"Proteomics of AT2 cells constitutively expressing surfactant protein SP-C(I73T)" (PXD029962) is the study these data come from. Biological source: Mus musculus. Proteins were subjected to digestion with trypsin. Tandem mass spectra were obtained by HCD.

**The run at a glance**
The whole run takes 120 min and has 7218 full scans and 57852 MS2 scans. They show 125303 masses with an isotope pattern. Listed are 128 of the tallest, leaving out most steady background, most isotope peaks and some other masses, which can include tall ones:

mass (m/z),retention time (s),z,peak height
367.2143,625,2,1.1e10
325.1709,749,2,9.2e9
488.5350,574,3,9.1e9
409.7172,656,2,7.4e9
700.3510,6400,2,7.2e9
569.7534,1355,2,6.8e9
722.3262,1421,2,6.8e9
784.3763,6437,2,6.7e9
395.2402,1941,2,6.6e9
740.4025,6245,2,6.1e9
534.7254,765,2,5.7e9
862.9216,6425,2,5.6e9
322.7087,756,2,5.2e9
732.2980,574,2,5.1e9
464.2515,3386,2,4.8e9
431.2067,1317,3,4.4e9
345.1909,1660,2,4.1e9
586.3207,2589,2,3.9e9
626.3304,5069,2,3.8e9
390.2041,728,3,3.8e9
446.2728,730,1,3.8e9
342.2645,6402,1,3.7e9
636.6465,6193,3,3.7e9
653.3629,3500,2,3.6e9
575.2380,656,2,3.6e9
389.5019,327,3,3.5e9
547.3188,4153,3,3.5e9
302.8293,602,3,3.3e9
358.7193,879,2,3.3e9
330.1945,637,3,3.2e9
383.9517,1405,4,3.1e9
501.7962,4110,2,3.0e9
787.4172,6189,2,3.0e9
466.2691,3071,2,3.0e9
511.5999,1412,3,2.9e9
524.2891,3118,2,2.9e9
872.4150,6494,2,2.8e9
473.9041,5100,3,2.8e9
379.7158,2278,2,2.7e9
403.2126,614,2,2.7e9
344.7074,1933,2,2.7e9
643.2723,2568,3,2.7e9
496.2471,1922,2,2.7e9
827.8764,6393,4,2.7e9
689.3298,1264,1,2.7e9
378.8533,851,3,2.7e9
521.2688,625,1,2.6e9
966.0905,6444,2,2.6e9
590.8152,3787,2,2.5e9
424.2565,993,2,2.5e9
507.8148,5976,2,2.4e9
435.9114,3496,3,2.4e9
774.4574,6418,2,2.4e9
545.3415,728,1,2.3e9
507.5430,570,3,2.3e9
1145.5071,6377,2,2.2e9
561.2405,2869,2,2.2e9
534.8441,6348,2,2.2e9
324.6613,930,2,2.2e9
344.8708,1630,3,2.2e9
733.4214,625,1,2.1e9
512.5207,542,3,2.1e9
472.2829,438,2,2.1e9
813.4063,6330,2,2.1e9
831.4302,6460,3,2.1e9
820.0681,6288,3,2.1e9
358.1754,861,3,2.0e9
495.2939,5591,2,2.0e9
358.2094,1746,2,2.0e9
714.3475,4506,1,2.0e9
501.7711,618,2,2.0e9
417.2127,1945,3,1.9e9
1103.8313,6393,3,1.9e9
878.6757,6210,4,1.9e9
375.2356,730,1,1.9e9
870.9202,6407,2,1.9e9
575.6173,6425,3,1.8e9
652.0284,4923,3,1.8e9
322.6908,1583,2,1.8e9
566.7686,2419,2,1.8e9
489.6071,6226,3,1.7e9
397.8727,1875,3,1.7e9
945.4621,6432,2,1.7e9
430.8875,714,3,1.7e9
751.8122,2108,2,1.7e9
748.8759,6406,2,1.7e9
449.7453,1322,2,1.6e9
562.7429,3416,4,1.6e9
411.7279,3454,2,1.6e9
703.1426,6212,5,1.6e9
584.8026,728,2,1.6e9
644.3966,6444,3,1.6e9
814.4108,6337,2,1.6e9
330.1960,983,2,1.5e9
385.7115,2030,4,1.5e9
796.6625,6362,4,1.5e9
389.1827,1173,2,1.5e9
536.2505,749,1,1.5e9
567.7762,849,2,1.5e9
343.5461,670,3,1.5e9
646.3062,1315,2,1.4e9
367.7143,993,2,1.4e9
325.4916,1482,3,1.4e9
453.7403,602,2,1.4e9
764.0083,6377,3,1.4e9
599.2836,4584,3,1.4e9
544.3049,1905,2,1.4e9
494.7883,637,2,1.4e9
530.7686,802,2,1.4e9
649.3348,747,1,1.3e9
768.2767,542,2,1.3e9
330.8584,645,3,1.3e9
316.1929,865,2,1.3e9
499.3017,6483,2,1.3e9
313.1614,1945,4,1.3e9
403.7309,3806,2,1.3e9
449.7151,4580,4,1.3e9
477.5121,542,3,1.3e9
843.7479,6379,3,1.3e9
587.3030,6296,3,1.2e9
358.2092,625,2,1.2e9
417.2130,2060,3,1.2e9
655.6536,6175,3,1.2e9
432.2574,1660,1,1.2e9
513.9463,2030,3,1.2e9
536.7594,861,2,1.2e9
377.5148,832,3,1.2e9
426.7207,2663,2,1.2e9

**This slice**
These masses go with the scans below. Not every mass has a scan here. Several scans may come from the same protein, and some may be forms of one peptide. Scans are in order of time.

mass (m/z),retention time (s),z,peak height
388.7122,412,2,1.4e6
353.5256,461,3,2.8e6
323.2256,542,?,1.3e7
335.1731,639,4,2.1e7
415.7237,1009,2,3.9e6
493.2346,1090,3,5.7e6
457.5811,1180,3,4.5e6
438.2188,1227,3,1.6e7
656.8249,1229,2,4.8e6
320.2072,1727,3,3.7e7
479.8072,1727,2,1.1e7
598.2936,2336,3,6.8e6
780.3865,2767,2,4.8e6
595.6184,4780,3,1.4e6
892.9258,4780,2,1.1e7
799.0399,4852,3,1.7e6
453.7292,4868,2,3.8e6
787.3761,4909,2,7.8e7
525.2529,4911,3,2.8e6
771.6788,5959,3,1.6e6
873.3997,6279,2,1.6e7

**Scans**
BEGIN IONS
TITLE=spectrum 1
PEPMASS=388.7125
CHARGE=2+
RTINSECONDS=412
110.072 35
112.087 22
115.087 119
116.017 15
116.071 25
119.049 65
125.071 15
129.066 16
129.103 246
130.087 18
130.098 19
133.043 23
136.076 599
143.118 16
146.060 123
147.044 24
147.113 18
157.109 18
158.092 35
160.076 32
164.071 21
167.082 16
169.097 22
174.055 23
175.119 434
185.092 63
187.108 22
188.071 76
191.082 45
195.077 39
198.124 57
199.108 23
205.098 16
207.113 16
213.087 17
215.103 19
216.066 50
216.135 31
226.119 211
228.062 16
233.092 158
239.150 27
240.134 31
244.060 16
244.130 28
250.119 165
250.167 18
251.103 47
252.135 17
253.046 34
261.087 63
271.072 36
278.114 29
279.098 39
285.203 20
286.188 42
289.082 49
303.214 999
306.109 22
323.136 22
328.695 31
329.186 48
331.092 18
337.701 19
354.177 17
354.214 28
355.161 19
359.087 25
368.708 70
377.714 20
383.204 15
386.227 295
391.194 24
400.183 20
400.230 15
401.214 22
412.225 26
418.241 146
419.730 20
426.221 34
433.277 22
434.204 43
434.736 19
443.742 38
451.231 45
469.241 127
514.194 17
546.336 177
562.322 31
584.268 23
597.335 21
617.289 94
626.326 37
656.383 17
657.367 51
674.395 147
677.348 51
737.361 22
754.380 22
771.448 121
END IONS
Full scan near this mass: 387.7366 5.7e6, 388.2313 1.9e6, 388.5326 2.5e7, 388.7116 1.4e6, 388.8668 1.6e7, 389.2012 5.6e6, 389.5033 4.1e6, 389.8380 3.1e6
Top candidate: VDEASKK (low)
Annotation:
- 147.11: y1+
- 433.28: y4+
- 562.32: y5+
- 677.35: y6+
- 215.10: b2+
- 129.10: y1-H2O+
- 130.09: y1-NH3+
- 187.11: a2+

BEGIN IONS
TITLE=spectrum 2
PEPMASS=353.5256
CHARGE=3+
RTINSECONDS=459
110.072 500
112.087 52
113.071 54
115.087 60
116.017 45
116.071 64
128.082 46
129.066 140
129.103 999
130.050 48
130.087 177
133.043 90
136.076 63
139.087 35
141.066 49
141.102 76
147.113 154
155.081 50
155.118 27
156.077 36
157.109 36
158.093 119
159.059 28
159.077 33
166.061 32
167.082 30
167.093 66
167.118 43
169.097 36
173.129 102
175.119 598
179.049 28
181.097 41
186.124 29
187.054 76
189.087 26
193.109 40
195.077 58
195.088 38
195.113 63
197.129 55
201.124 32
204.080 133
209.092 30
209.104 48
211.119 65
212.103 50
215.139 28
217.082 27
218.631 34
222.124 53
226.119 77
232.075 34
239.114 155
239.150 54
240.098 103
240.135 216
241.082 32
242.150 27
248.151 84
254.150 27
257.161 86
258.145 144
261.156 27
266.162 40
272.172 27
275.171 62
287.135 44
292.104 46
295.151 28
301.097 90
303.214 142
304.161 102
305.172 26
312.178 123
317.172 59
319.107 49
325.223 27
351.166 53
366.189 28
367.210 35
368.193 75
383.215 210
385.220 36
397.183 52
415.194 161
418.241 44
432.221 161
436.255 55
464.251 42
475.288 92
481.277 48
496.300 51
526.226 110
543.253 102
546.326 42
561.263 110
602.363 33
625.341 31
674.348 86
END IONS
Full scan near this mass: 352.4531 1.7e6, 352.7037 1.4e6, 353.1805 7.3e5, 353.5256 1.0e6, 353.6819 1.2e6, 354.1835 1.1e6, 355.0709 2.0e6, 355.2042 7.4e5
Top candidate: QQKIEQER (fairly high)
Annotation:
- 175.12: y1+
- 304.16: y2+
- 432.22: y3+
- 561.26: y4+
- 674.35: y5+
- 385.22: b3+
- 157.11: y1-H2O+
- 158.09: y1-NH3+
- 287.14: y2-NH3+
- 415.19: y3-NH3+
- 543.25: y4-H2O+
- 239.11: b2-H2O+
- 240.10: b2-NH3+
- 367.21: b3-H2O+
- 368.19: b3-NH3+
- 481.28: b4-NH3+
- 305.17: b5-H2O++
- 112.09: imm(R-NH3)

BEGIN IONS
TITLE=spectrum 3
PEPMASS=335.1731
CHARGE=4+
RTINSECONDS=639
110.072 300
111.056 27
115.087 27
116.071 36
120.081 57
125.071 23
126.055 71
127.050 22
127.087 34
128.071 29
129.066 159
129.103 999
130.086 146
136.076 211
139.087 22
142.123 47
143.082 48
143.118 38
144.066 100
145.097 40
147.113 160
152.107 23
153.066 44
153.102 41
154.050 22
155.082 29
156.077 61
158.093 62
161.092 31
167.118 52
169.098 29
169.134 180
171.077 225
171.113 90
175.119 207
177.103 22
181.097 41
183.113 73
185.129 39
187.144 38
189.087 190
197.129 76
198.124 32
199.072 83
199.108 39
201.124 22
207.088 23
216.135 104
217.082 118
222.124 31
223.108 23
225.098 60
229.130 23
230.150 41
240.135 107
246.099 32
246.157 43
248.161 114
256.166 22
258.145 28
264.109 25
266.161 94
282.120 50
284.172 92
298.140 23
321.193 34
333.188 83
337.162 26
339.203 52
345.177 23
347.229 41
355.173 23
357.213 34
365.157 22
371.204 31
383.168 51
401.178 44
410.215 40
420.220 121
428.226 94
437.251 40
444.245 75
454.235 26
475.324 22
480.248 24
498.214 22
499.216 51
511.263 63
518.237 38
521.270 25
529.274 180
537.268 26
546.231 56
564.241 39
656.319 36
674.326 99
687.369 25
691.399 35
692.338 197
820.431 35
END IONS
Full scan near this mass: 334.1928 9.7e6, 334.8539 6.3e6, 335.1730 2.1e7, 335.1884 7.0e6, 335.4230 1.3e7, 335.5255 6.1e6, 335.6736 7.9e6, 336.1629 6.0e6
Top candidate: LTDTSKYTGSHK (high)
Annotation:
- 147.11: y1+
- 284.17: y2+
- 371.20: y3+
- 428.23: y4+
- 529.27: y5+
- 692.34: y6+
- 820.43: y7+
- 454.24: y8++
- 129.10: y1-H2O+
- 130.09: y1-NH3+
- 266.16: y2-H2O+
- 177.10: y3-H2O++
- 410.22: y4-H2O+
- 511.26: y5-H2O+
- 674.33: y6-H2O+
- 197.13: b2-H2O+
- 187.14: a2+
- 264.11: int. GSH-H2O
- 282.12: int. GSH
- 383.17: int. TGSH
- 480.25: int. TSKY
- 110.07: imm(H)
- 136.08: imm(Y)

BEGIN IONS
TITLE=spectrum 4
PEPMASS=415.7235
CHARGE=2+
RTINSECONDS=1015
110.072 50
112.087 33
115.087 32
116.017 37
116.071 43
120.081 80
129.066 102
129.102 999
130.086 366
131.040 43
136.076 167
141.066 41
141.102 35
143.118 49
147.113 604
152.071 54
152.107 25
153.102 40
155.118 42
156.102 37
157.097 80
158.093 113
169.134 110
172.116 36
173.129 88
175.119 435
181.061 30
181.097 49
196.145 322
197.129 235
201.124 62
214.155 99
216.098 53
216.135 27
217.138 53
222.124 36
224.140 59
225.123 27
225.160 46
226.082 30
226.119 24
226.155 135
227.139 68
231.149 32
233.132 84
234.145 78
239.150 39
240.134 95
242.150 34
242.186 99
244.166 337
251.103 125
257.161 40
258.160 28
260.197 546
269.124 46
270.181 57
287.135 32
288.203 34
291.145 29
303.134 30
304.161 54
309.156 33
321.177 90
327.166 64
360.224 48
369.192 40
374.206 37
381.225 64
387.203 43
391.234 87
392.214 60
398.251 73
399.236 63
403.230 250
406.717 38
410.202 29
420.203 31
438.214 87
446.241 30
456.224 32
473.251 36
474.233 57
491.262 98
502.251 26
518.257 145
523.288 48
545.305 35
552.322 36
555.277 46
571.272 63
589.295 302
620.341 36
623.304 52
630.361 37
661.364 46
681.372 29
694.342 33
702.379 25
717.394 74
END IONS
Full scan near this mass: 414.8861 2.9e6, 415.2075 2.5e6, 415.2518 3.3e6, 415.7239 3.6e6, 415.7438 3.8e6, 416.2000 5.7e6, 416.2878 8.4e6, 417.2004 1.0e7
Top candidate: QIADVER (high)
Annotation:
- 175.12: y1+
- 304.16: y2+
- 403.23: y3+
- 518.26: y4+
- 589.30: y5+
- 702.38: y6+
- 242.15: b2+
- 158.09: y1-NH3+
- 287.14: y2-NH3+
- 224.14: b2-H2O+
- 225.12: b2-NH3+
- 410.20: b4-H2O+
- 214.16: a2+
- 406.72: parent-H2O++
- 112.09: imm(R-NH3)

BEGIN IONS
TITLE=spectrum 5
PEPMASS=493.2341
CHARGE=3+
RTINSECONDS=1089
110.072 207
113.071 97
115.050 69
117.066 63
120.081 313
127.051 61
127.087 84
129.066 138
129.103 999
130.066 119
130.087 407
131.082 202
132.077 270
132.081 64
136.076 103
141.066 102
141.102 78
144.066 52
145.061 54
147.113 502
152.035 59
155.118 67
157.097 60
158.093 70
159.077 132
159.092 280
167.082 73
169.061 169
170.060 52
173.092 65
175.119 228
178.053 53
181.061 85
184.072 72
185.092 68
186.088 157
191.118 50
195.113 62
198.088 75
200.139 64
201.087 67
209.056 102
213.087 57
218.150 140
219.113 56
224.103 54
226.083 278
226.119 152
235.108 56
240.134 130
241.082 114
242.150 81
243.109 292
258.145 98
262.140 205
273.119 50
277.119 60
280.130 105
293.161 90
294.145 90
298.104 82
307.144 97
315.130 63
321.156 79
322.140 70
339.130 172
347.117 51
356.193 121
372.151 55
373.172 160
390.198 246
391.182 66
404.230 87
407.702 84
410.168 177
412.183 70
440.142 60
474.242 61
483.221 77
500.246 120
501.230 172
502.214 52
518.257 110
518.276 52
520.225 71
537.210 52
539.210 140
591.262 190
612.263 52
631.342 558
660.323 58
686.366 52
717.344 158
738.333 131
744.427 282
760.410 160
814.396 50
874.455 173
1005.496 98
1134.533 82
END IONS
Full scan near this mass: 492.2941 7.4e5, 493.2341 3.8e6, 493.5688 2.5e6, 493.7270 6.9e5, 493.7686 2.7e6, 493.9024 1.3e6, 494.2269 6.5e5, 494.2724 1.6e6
Top candidate: ASGQEMNGK(cam)NWAK (medium)
Annotation:
- 147.11: y1+
- 218.15: y2+
- 404.23: y3+
- 518.28: y4+
- 760.41: y6+
- 874.46: y7+
- 1005.50: y8+
- 1134.53: y9+
- 159.08: b2+
- 129.10: y1-H2O+
- 130.09: y1-NH3+
- 200.14: y2-H2O+
- 686.37: y5-NH3+
- 141.07: b2-H2O+
- 198.09: b3-H2O+
- 131.08: a2+
- 273.12: int. SGQ
- 315.13: int. GQE
- 159.09: imm(W)

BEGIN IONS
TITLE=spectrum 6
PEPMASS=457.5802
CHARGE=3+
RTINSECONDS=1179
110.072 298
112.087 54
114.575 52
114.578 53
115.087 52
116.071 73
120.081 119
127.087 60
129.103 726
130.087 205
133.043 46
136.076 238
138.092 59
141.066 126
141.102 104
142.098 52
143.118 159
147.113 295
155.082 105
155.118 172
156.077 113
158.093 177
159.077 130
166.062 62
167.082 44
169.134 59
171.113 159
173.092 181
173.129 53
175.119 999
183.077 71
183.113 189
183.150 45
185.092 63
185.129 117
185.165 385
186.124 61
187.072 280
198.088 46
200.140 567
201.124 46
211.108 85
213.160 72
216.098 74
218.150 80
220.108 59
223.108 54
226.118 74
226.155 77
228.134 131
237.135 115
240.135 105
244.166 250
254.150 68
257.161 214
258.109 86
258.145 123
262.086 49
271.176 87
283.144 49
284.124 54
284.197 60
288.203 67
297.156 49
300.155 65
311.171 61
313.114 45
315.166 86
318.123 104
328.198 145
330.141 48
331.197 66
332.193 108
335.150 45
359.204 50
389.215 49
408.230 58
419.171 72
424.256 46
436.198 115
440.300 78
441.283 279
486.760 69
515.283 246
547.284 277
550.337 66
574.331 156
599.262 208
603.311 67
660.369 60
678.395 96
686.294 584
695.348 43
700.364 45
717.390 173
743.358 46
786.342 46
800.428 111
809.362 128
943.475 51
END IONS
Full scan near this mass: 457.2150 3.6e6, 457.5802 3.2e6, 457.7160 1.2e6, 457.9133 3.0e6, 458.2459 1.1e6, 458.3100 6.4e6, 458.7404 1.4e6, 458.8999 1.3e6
Top candidate: VAEKEEGLPSSPK (fairly high)
Annotation:
- 147.11: y1+
- 244.17: y2+
- 331.20: y3+
- 515.28: y5+
- 258.15: y5++
- 943.48: y9+
- 171.11: b2+
- 300.16: b3+
- 743.36: b7+
- 129.10: y1-H2O+
- 130.09: y1-NH3+
- 226.16: y2-H2O+
- 143.12: a2+

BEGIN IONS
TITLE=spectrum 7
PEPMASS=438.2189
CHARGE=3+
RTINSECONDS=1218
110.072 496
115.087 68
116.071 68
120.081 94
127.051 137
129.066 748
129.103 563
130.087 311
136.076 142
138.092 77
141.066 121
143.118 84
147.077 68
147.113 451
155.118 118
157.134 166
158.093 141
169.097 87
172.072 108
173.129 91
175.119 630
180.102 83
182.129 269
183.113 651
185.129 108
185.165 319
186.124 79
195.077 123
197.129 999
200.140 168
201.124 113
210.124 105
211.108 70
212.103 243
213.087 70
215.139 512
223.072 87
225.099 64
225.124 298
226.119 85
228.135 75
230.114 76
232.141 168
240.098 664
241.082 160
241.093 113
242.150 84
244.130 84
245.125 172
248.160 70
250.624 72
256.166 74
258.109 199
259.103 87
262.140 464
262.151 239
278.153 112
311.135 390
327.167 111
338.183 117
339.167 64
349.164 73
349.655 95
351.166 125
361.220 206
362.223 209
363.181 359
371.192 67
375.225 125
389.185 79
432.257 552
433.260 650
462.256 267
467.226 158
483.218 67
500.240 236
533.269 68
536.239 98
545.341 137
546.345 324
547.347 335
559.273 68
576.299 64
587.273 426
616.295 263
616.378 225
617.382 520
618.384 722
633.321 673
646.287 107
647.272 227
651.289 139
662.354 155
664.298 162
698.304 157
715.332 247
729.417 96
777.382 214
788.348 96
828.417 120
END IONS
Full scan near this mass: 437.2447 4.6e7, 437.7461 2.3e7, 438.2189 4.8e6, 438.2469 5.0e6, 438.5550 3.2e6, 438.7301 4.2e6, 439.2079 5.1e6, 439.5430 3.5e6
Top candidate: QVQEIQSHMGR (high)
Annotation:
- 175.12: y1+
- 232.14: y2+
- 363.18: y3+
- 500.24: y4+
- 250.62: y4++
- 587.27: y5+
- 715.33: y6+
- 828.42: y7+
- 228.14: b2+
- 158.09: y1-NH3+
- 483.22: y4-NH3+
- 698.30: y6-NH3+
- 349.16: y6-H2O++
- 349.66: y6-NH3++
- 210.12: b2-H2O+
- 211.11: b2-NH3+
- 338.18: b3-H2O+
- 339.17: b3-NH3+
- 467.23: b4-H2O+
- 200.14: a2+
- 110.07: imm(H)
Another precursor seems to contribute: EQALAVSR/2 at m/z 437.24, with b2+ 258.11, y2+ 262.15, y3+ 361.22, y4+ 432.26, y5+ 545.34, y6+ 616.38

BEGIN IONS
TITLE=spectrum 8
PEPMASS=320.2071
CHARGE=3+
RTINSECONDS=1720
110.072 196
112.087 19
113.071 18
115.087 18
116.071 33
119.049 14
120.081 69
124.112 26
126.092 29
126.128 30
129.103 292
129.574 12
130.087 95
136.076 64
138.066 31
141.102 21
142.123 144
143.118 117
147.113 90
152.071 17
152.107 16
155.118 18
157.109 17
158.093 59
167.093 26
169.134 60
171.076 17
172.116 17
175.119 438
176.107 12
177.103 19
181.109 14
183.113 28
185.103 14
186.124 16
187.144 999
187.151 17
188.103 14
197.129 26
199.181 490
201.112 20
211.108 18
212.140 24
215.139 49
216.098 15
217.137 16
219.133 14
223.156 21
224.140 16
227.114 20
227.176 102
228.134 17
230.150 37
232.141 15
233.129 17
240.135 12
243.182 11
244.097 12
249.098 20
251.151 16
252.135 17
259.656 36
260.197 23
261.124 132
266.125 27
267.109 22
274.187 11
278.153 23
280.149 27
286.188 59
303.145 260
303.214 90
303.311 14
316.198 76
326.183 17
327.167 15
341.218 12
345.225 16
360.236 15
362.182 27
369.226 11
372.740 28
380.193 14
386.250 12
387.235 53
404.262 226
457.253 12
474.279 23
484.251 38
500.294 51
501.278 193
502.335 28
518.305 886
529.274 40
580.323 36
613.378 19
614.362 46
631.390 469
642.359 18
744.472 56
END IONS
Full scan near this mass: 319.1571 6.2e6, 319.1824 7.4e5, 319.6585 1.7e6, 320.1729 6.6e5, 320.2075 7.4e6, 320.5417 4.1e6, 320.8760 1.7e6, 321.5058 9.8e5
Top candidate: TILLNTKR (high)
Annotation:
- 175.12: y1+
- 303.21: y2+
- 404.26: y3+
- 518.31: y4+
- 259.66: y4++
- 631.39: y5+
- 316.20: y5++
- 744.47: y6+
- 372.74: y6++
- 215.14: b2+
- 157.11: y1-H2O+
- 158.09: y1-NH3+
- 286.19: y2-NH3+
- 386.25: y3-H2O+
- 387.24: y3-NH3+
- 500.29: y4-H2O+
- 501.28: y4-NH3+
- 613.38: y5-H2O+
- 614.36: y5-NH3+
- 197.13: b2-H2O+
- 187.14: a2+
- 188.10: int. NT-CO
- 199.18: int. IL-CO
- 212.14: int. TK-H2O
- 216.10: int. NT
- 227.18: int. IL
- 228.13: int. LN
- 230.15: int. TK
- 341.22: int. LLN
- 112.09: imm(R-NH3)

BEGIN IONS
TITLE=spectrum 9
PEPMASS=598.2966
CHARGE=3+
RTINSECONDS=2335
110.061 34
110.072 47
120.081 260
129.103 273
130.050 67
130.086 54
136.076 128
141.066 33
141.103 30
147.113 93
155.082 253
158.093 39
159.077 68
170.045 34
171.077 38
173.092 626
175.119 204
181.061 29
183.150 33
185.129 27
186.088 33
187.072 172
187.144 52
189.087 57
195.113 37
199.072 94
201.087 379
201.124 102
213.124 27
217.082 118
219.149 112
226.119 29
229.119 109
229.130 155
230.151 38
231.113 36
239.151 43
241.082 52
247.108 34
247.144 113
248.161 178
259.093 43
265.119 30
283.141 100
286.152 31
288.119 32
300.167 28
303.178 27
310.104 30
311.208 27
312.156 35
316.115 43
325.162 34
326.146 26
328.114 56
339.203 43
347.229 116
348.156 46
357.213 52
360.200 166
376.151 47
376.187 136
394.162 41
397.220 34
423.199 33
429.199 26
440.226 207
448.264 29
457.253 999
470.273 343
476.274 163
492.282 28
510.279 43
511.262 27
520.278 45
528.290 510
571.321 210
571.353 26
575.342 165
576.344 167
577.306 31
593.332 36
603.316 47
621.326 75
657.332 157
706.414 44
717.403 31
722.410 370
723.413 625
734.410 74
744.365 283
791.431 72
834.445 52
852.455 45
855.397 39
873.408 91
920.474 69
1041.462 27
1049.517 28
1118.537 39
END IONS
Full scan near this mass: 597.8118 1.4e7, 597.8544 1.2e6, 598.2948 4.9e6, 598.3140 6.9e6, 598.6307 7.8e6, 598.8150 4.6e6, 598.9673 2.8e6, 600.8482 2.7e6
Top candidate: KVEYTLGEESEAPGQR (high)
Annotation:
- 175.12: y1+
- 303.18: y2+
- 360.20: y3+
- 457.25: y4+
- 229.13: y4++
- 528.29: y5+
- 657.33: y6+
- 744.37: y7+
- 873.41: y8+
- 357.21: b3+
- 520.28: b4+
- 621.33: b5+
- 734.41: b6+
- 791.43: b7+
- 920.47: b8+
- 1049.52: b9+
- 158.09: y1-NH3+
- 286.15: y2-NH3+
- 440.23: y4-NH3+
- 511.26: y5-NH3+
- 855.40: y8-H2O+
- 1041.46: y10-H2O+
- 339.20: b3-H2O+
- 603.32: b5-H2O+
- 1118.54: b10-H2O+
- 492.28: a4+
- 593.33: a5+
- 706.41: a6+
- 226.12: int. APG
- 283.14: int. PGQ
- 288.12: int. SEA
- 316.12: int. GEE
- 376.15: int. EYT-H2O
- 394.16: int. EYT
- 429.20: int. LGEE
- 136.08: imm(Y)

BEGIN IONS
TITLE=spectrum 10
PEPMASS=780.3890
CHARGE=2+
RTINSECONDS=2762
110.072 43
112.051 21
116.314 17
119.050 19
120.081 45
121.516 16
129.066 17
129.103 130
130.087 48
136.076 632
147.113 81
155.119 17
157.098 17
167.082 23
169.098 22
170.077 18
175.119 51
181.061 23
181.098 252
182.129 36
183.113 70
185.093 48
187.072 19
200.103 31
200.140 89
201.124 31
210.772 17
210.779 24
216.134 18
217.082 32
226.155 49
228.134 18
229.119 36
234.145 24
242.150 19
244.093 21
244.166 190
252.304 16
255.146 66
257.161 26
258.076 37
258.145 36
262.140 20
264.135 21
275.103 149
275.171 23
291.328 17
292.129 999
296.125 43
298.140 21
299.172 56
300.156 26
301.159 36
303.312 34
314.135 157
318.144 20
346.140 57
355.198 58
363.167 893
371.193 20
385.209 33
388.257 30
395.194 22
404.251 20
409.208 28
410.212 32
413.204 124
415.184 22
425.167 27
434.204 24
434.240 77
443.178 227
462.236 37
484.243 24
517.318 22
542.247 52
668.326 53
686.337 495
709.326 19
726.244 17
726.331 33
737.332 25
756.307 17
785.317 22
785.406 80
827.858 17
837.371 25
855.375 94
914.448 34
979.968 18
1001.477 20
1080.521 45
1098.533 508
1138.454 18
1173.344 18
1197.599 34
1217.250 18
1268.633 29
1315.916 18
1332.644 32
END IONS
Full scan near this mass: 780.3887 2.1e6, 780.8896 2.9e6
Top candidate: YQAVPSEVPSEEPK (high)
Annotation:
- 147.11: y1+
- 244.17: y2+
- 686.34: y6+
- 785.41: y7+
- 914.45: y8+
- 1001.48: y9+
- 1098.53: y10+
- 1197.60: y11+
- 1268.63: y12+
- 292.13: b2+
- 363.17: b3+
- 462.24: b4+
- 129.10: y1-H2O+
- 130.09: y1-NH3+
- 226.16: y2-H2O+
- 355.20: y3-H2O+
- 484.24: y4-H2O+
- 668.33: y6-H2O+
- 1080.52: y10-H2O+
- 275.10: b2-NH3+
- 346.14: b3-NH3+
- 264.14: a2+
- 434.24: a4+
- 157.10: int. PS-CO
- 167.08: int. PS-H2O
- 185.09: int. PS
- 200.10: int. QA
- 201.12: int. EV-CO
- 217.08: int. SE
- 229.12: int. EV
- 296.13: int. PSE-H2O
- 299.17: int. QAV
- 314.14: int. PSE
- 413.20: int. VPSE
- 443.18: int. PSEE
- 136.08: imm(Y)

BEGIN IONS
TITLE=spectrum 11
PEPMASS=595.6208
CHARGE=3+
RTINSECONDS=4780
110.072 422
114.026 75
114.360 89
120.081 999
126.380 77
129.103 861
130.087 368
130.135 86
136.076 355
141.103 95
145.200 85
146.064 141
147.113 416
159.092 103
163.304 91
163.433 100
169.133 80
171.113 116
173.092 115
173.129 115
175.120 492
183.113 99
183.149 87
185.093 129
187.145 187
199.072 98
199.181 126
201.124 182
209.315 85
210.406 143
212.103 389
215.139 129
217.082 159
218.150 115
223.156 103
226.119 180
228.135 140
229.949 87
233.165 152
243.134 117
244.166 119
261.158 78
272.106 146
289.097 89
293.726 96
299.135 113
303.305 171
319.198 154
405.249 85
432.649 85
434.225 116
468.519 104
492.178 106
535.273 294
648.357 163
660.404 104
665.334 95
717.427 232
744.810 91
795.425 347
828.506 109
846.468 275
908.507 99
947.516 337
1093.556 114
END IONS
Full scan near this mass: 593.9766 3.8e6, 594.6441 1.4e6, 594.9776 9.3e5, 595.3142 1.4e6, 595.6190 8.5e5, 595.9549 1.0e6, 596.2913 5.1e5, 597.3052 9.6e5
Top candidate: MSASDPNSSIFLTDTAK (high)
Annotation:
- 147.11: y1+
- 218.15: y2+
- 319.20: y3+
- 434.23: y4+
- 535.27: y5+
- 648.36: y6+
- 795.43: y7+
- 908.51: y8+
- 492.18: b5+
- 129.10: y1-H2O+
- 130.09: y1-NH3+
- 201.12: y2-NH3+
- 272.11: b3-H2O+
- 299.14: int. PNS
- 120.08: imm(F)

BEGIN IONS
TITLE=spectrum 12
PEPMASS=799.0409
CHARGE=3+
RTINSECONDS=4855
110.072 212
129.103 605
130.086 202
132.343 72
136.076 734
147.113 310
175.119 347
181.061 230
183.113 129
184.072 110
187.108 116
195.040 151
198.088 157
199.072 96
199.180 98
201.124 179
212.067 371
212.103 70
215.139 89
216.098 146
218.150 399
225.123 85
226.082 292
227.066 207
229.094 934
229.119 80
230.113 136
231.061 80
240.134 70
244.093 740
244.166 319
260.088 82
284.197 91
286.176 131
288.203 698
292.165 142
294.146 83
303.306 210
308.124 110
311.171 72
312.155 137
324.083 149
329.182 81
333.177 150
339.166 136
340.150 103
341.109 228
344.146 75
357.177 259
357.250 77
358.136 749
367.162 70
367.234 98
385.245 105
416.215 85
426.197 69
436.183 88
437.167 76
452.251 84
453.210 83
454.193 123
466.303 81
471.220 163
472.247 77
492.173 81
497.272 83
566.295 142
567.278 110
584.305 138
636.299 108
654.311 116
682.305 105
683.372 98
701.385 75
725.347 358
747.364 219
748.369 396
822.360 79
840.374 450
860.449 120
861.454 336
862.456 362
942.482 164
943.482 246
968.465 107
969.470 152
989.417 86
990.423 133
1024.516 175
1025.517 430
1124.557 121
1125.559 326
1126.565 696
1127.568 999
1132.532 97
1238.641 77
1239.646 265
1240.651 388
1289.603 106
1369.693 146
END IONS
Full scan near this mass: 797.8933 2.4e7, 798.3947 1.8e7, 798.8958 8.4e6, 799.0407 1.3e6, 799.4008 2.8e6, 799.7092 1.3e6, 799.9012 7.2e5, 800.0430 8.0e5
Top candidate: QDILDDSGYVSAYKN(deam)AGTYDAK (fairly high)
Annotation:
- 147.11: y1+
- 218.15: y2+
- 333.18: y3+
- 654.31: y6+
- 725.35: y7+
- 840.37: y8+
- 968.47: y9+
- 1289.60: y12+
- 244.09: b2+
- 357.18: b3+
- 129.10: y1-H2O+
- 130.09: y1-NH3+
- 201.12: y2-NH3+
- 636.30: y6-H2O+
- 822.36: y8-H2O+
- 226.08: b2-H2O+
- 227.07: b2-NH3+
- 339.17: b3-H2O+
- 340.15: b3-NH3+
- 452.25: b4-H2O+
- 567.28: b5-H2O+
- 682.31: b6-H2O+
- 989.42: b9-H2O+
- 216.10: a2+
- 329.18: a3+
- 212.10: int. AGT-H2O
- 230.11: int. AGT
- 260.09: int. DSG
- 308.12: int. SGY
- 344.15: int. LDD
- 437.17: int. GTYD
- 136.08: imm(Y)

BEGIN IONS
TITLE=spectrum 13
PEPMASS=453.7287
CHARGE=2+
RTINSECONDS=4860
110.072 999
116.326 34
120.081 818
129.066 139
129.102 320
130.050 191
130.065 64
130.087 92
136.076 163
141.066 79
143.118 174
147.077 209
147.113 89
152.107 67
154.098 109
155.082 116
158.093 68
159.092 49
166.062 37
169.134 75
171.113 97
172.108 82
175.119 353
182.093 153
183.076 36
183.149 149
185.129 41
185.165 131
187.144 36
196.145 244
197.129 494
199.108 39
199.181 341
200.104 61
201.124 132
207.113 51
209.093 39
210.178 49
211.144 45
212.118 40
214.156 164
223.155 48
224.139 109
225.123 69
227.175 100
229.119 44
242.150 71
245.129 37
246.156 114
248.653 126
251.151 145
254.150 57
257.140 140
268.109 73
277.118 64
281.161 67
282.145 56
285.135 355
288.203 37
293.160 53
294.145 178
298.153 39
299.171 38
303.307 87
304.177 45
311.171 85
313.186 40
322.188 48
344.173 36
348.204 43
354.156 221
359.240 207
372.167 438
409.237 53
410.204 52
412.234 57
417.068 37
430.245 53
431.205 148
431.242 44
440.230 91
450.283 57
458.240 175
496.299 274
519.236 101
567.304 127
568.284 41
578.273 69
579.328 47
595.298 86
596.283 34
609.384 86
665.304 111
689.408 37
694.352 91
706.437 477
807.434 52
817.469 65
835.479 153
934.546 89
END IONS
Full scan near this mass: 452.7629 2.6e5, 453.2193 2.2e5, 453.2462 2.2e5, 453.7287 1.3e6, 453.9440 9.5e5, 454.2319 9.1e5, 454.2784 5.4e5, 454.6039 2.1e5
Top candidate: QLSFHFQ (high)
Annotation:
- 147.08: y1+
- 294.15: y2+
- 431.21: y3+
- 578.27: y4+
- 665.30: y5+
- 242.15: b2+
- 129.07: y1-H2O+
- 130.05: y1-NH3+
- 277.12: y2-NH3+
- 224.14: b2-H2O+
- 225.12: b2-NH3+
- 311.17: b3-H2O+
- 458.24: b4-H2O+
- 595.30: b5-H2O+
- 596.28: b5-NH3+
- 298.15: b5-H2O++
- 214.16: a2+
- 354.16: int. SFH-H2O
- 372.17: int. SFH
- 519.24: int. SFHF
- 110.07: imm(H)
- 120.08: imm(F)
Another precursor seems to contribute: LLQAVEPIHLAR/3 at m/z 453.94, with y1+ 175.12, b2+ 227.18, y2+ 246.16, y3+ 359.24, y4+ 496.30, y5+ 609.38, y6+ 706.44, y7+ 835.48, y8+ 934.55

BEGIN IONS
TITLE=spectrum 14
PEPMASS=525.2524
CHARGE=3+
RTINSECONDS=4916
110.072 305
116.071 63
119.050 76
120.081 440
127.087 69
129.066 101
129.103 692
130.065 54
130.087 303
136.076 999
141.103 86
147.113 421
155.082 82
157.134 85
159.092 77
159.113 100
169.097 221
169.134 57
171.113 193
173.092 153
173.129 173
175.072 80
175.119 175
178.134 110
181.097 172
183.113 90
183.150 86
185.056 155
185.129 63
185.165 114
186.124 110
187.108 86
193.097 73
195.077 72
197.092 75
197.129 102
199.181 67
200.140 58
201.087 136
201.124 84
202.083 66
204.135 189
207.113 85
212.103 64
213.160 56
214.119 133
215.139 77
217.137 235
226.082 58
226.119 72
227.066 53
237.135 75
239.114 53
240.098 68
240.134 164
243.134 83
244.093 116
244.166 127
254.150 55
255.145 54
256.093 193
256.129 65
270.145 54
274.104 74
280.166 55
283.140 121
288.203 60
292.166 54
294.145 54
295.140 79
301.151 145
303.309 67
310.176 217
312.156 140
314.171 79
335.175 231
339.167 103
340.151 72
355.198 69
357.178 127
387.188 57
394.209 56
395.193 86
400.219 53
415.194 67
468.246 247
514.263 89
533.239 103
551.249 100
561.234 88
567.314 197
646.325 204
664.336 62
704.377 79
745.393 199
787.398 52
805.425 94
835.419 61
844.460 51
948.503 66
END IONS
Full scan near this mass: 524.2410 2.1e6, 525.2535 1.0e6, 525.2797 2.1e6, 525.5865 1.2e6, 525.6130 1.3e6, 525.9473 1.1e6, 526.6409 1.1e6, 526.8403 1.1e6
Relative to scan 12, the neutral mass is about 821.37 Da lighter. Recurring here: that scan's b2+, b3+ and y1+. Shifted by that mass: that scan's y12+ to 468.25 (y4+ here).
Top candidate: QDILDDSGYVSAYK (high)
Annotation:
- 147.11: y1+
- 310.18: y2+
- 468.25: y4+
- 567.31: y5+
- 787.40: y7+
- 244.09: b2+
- 357.18: b3+
- 129.10: y1-H2O+
- 130.09: y1-NH3+
- 292.17: y2-H2O+
- 226.08: b2-H2O+
- 227.07: b2-NH3+
- 339.17: b3-H2O+
- 340.15: b3-NH3+
- 136.08: imm(Y)

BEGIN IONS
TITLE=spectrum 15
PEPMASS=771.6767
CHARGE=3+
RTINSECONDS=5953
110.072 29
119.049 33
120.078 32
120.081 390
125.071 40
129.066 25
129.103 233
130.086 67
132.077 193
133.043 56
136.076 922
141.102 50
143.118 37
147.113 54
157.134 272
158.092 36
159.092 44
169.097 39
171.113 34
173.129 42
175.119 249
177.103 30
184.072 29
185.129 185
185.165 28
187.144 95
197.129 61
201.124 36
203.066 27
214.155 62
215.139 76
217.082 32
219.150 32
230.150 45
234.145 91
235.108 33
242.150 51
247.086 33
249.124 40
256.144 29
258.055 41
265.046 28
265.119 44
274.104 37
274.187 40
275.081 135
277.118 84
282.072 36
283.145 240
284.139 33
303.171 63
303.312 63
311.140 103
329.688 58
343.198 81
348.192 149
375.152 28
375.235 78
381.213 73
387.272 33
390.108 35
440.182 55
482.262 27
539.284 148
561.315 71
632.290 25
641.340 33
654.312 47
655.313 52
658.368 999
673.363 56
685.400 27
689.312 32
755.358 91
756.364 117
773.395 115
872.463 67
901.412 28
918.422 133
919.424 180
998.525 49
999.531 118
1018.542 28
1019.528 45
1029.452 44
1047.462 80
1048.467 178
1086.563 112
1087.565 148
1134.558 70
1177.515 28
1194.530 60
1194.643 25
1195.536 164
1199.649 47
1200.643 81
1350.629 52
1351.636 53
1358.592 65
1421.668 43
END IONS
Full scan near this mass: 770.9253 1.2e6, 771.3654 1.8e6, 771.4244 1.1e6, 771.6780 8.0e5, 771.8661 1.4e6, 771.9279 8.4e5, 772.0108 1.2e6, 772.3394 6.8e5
Top candidate: NC(cam)DSDATKASEDFVDPWTVR (high)
Annotation:
- 175.12: y1+
- 274.19: y2+
- 375.24: y3+
- 561.32: y4+
- 658.37: y5+
- 329.69: y5++
- 773.40: y6+
- 872.46: y7+
- 1019.53: y8+
- 1134.56: y9+
- 1350.63: y11+
- 1421.67: y12+
- 275.08: b2+
- 390.11: b3+
- 158.09: y1-NH3+
- 641.34: y5-NH3+
- 756.36: y6-NH3+
- 258.06: b2-NH3+
- 247.09: a2+
- 274.10: int. SDA
- 375.15: int. SDAT
- 120.08: imm(F)
- 133.04: imm(C(cam))
- 159.09: imm(W)
- 1351.64: y11+ isotope
Another precursor seems to contribute: ALYFEYTDGTFSK/2 at m/z 771.37, with y1+ 147.11, b2+ 185.13, y2+ 234.15, b3+ 348.19, y3+ 381.21, y4+ 482.26, y5+ 539.28, y6+ 654.31, y7+ 755.36, y8+ 918.42, y9+ 1047.46, y10+ 1194.53

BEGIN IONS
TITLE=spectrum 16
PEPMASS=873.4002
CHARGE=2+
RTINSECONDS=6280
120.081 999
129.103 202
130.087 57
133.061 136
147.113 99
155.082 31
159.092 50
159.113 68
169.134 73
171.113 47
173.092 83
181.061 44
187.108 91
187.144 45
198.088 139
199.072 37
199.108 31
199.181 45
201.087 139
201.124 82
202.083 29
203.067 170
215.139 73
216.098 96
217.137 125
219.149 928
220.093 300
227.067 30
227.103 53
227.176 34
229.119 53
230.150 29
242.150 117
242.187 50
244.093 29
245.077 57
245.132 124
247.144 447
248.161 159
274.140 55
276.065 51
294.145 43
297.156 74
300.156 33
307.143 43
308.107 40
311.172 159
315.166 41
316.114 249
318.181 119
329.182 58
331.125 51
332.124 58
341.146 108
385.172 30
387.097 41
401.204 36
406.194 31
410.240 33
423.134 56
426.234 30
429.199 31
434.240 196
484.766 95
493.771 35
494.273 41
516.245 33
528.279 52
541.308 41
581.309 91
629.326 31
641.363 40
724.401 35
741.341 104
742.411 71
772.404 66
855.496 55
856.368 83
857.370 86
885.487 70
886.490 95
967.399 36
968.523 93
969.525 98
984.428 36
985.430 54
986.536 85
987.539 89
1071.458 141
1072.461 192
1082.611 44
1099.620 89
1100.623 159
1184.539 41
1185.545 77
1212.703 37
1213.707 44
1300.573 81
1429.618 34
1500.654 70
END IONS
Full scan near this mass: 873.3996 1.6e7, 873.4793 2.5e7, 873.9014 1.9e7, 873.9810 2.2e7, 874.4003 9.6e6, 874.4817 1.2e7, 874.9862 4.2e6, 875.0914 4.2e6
Top candidate: FVAEDLSQDC(cam)FWTK (high)
Annotation:
- 147.11: y1+
- 248.16: y2+
- 434.24: y3+
- 581.31: y4+
- 741.34: y5+
- 856.37: y6+
- 984.43: y7+
- 1071.46: y8+
- 1184.54: y9+
- 247.14: b2+
- 318.18: b3+
- 129.10: y1-H2O+
- 130.09: y1-NH3+
- 230.15: y2-H2O+
- 967.40: y7-NH3+
- 219.15: a2+
- 300.16: int. VAE
- 311.17: int. LSQ-H2O
- 316.11: int. AED
- 329.18: int. LSQ
- 331.13: int. SQD
- 423.13: int. DC(cam)F
- 429.20: int. AEDL
- 120.08: imm(F)
- 159.09: imm(W)
- 857.37: y6+ isotope

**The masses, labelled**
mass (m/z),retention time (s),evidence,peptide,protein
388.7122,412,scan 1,VDEASKK (only a guess),"Rps16, if the peptide is right"
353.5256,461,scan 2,QQKIEQER,Smarca4 (or a close relative)
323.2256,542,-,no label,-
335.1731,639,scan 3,LTDTSKYTGSHK,Tppp3
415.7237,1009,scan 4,QIADVER,Diaph1
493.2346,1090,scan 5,ASGQEMNGK(cam)NWAK (uncertain),"Tppp3, if the peptide is right"
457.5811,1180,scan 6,VAEKEEGLPSSPK,Bcl2l14
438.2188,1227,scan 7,QVQEIQSHMGR,Gosr2
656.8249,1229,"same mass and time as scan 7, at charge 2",QVQEIQSHMGR,Gosr2
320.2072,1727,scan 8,TILLNTKR,Iqgap1
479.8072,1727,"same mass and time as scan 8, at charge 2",TILLNTKR,Iqgap1
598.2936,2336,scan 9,KVEYTLGEESEAPGQR,Eif4g1
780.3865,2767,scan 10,YQAVPSEVPSEEPK,Eif2a
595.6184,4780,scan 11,MSASDPNSSIFLTDTAK,Wars1
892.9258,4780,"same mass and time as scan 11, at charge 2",MSASDPNSSIFLTDTAK,Wars1
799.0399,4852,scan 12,QDILDDSGYVSAYKN(deam)AGTYDAK,Tppp3
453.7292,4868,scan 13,QLSFHFQ,Wars1
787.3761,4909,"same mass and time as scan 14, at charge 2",QDILDDSGYVSAYK,Tppp3
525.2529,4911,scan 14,QDILDDSGYVSAYK,Tppp3
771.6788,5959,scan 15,NC(cam)DSDATKASEDFVDPWTVR,Wars1
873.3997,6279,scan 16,FVAEDLSQDC(cam)FWTK,Diaph1

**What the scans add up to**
- Scans 3, 12 and 14: 3 peptides of Tubulin polymerization-promoting protein family member 3 (Tppp3, Q9CRB6). These scans cover residues 125-136 and 152-173 of its 176 residues. Scan 5 may belong here too.
- Scans 4 and 16: 2 peptides of Protein diaphanous homolog 1 (Diaph1, O08808). These scans cover residues 770-783 and 1048-1054 of its 1255 residues.
- Scans 11, 13 and 15: 3 peptides of Tryptophan--tRNA ligase, cytoplasmic (Wars1, P32921). These scans cover residues 76-95, 354-370 and 469-475 of its 481 residues.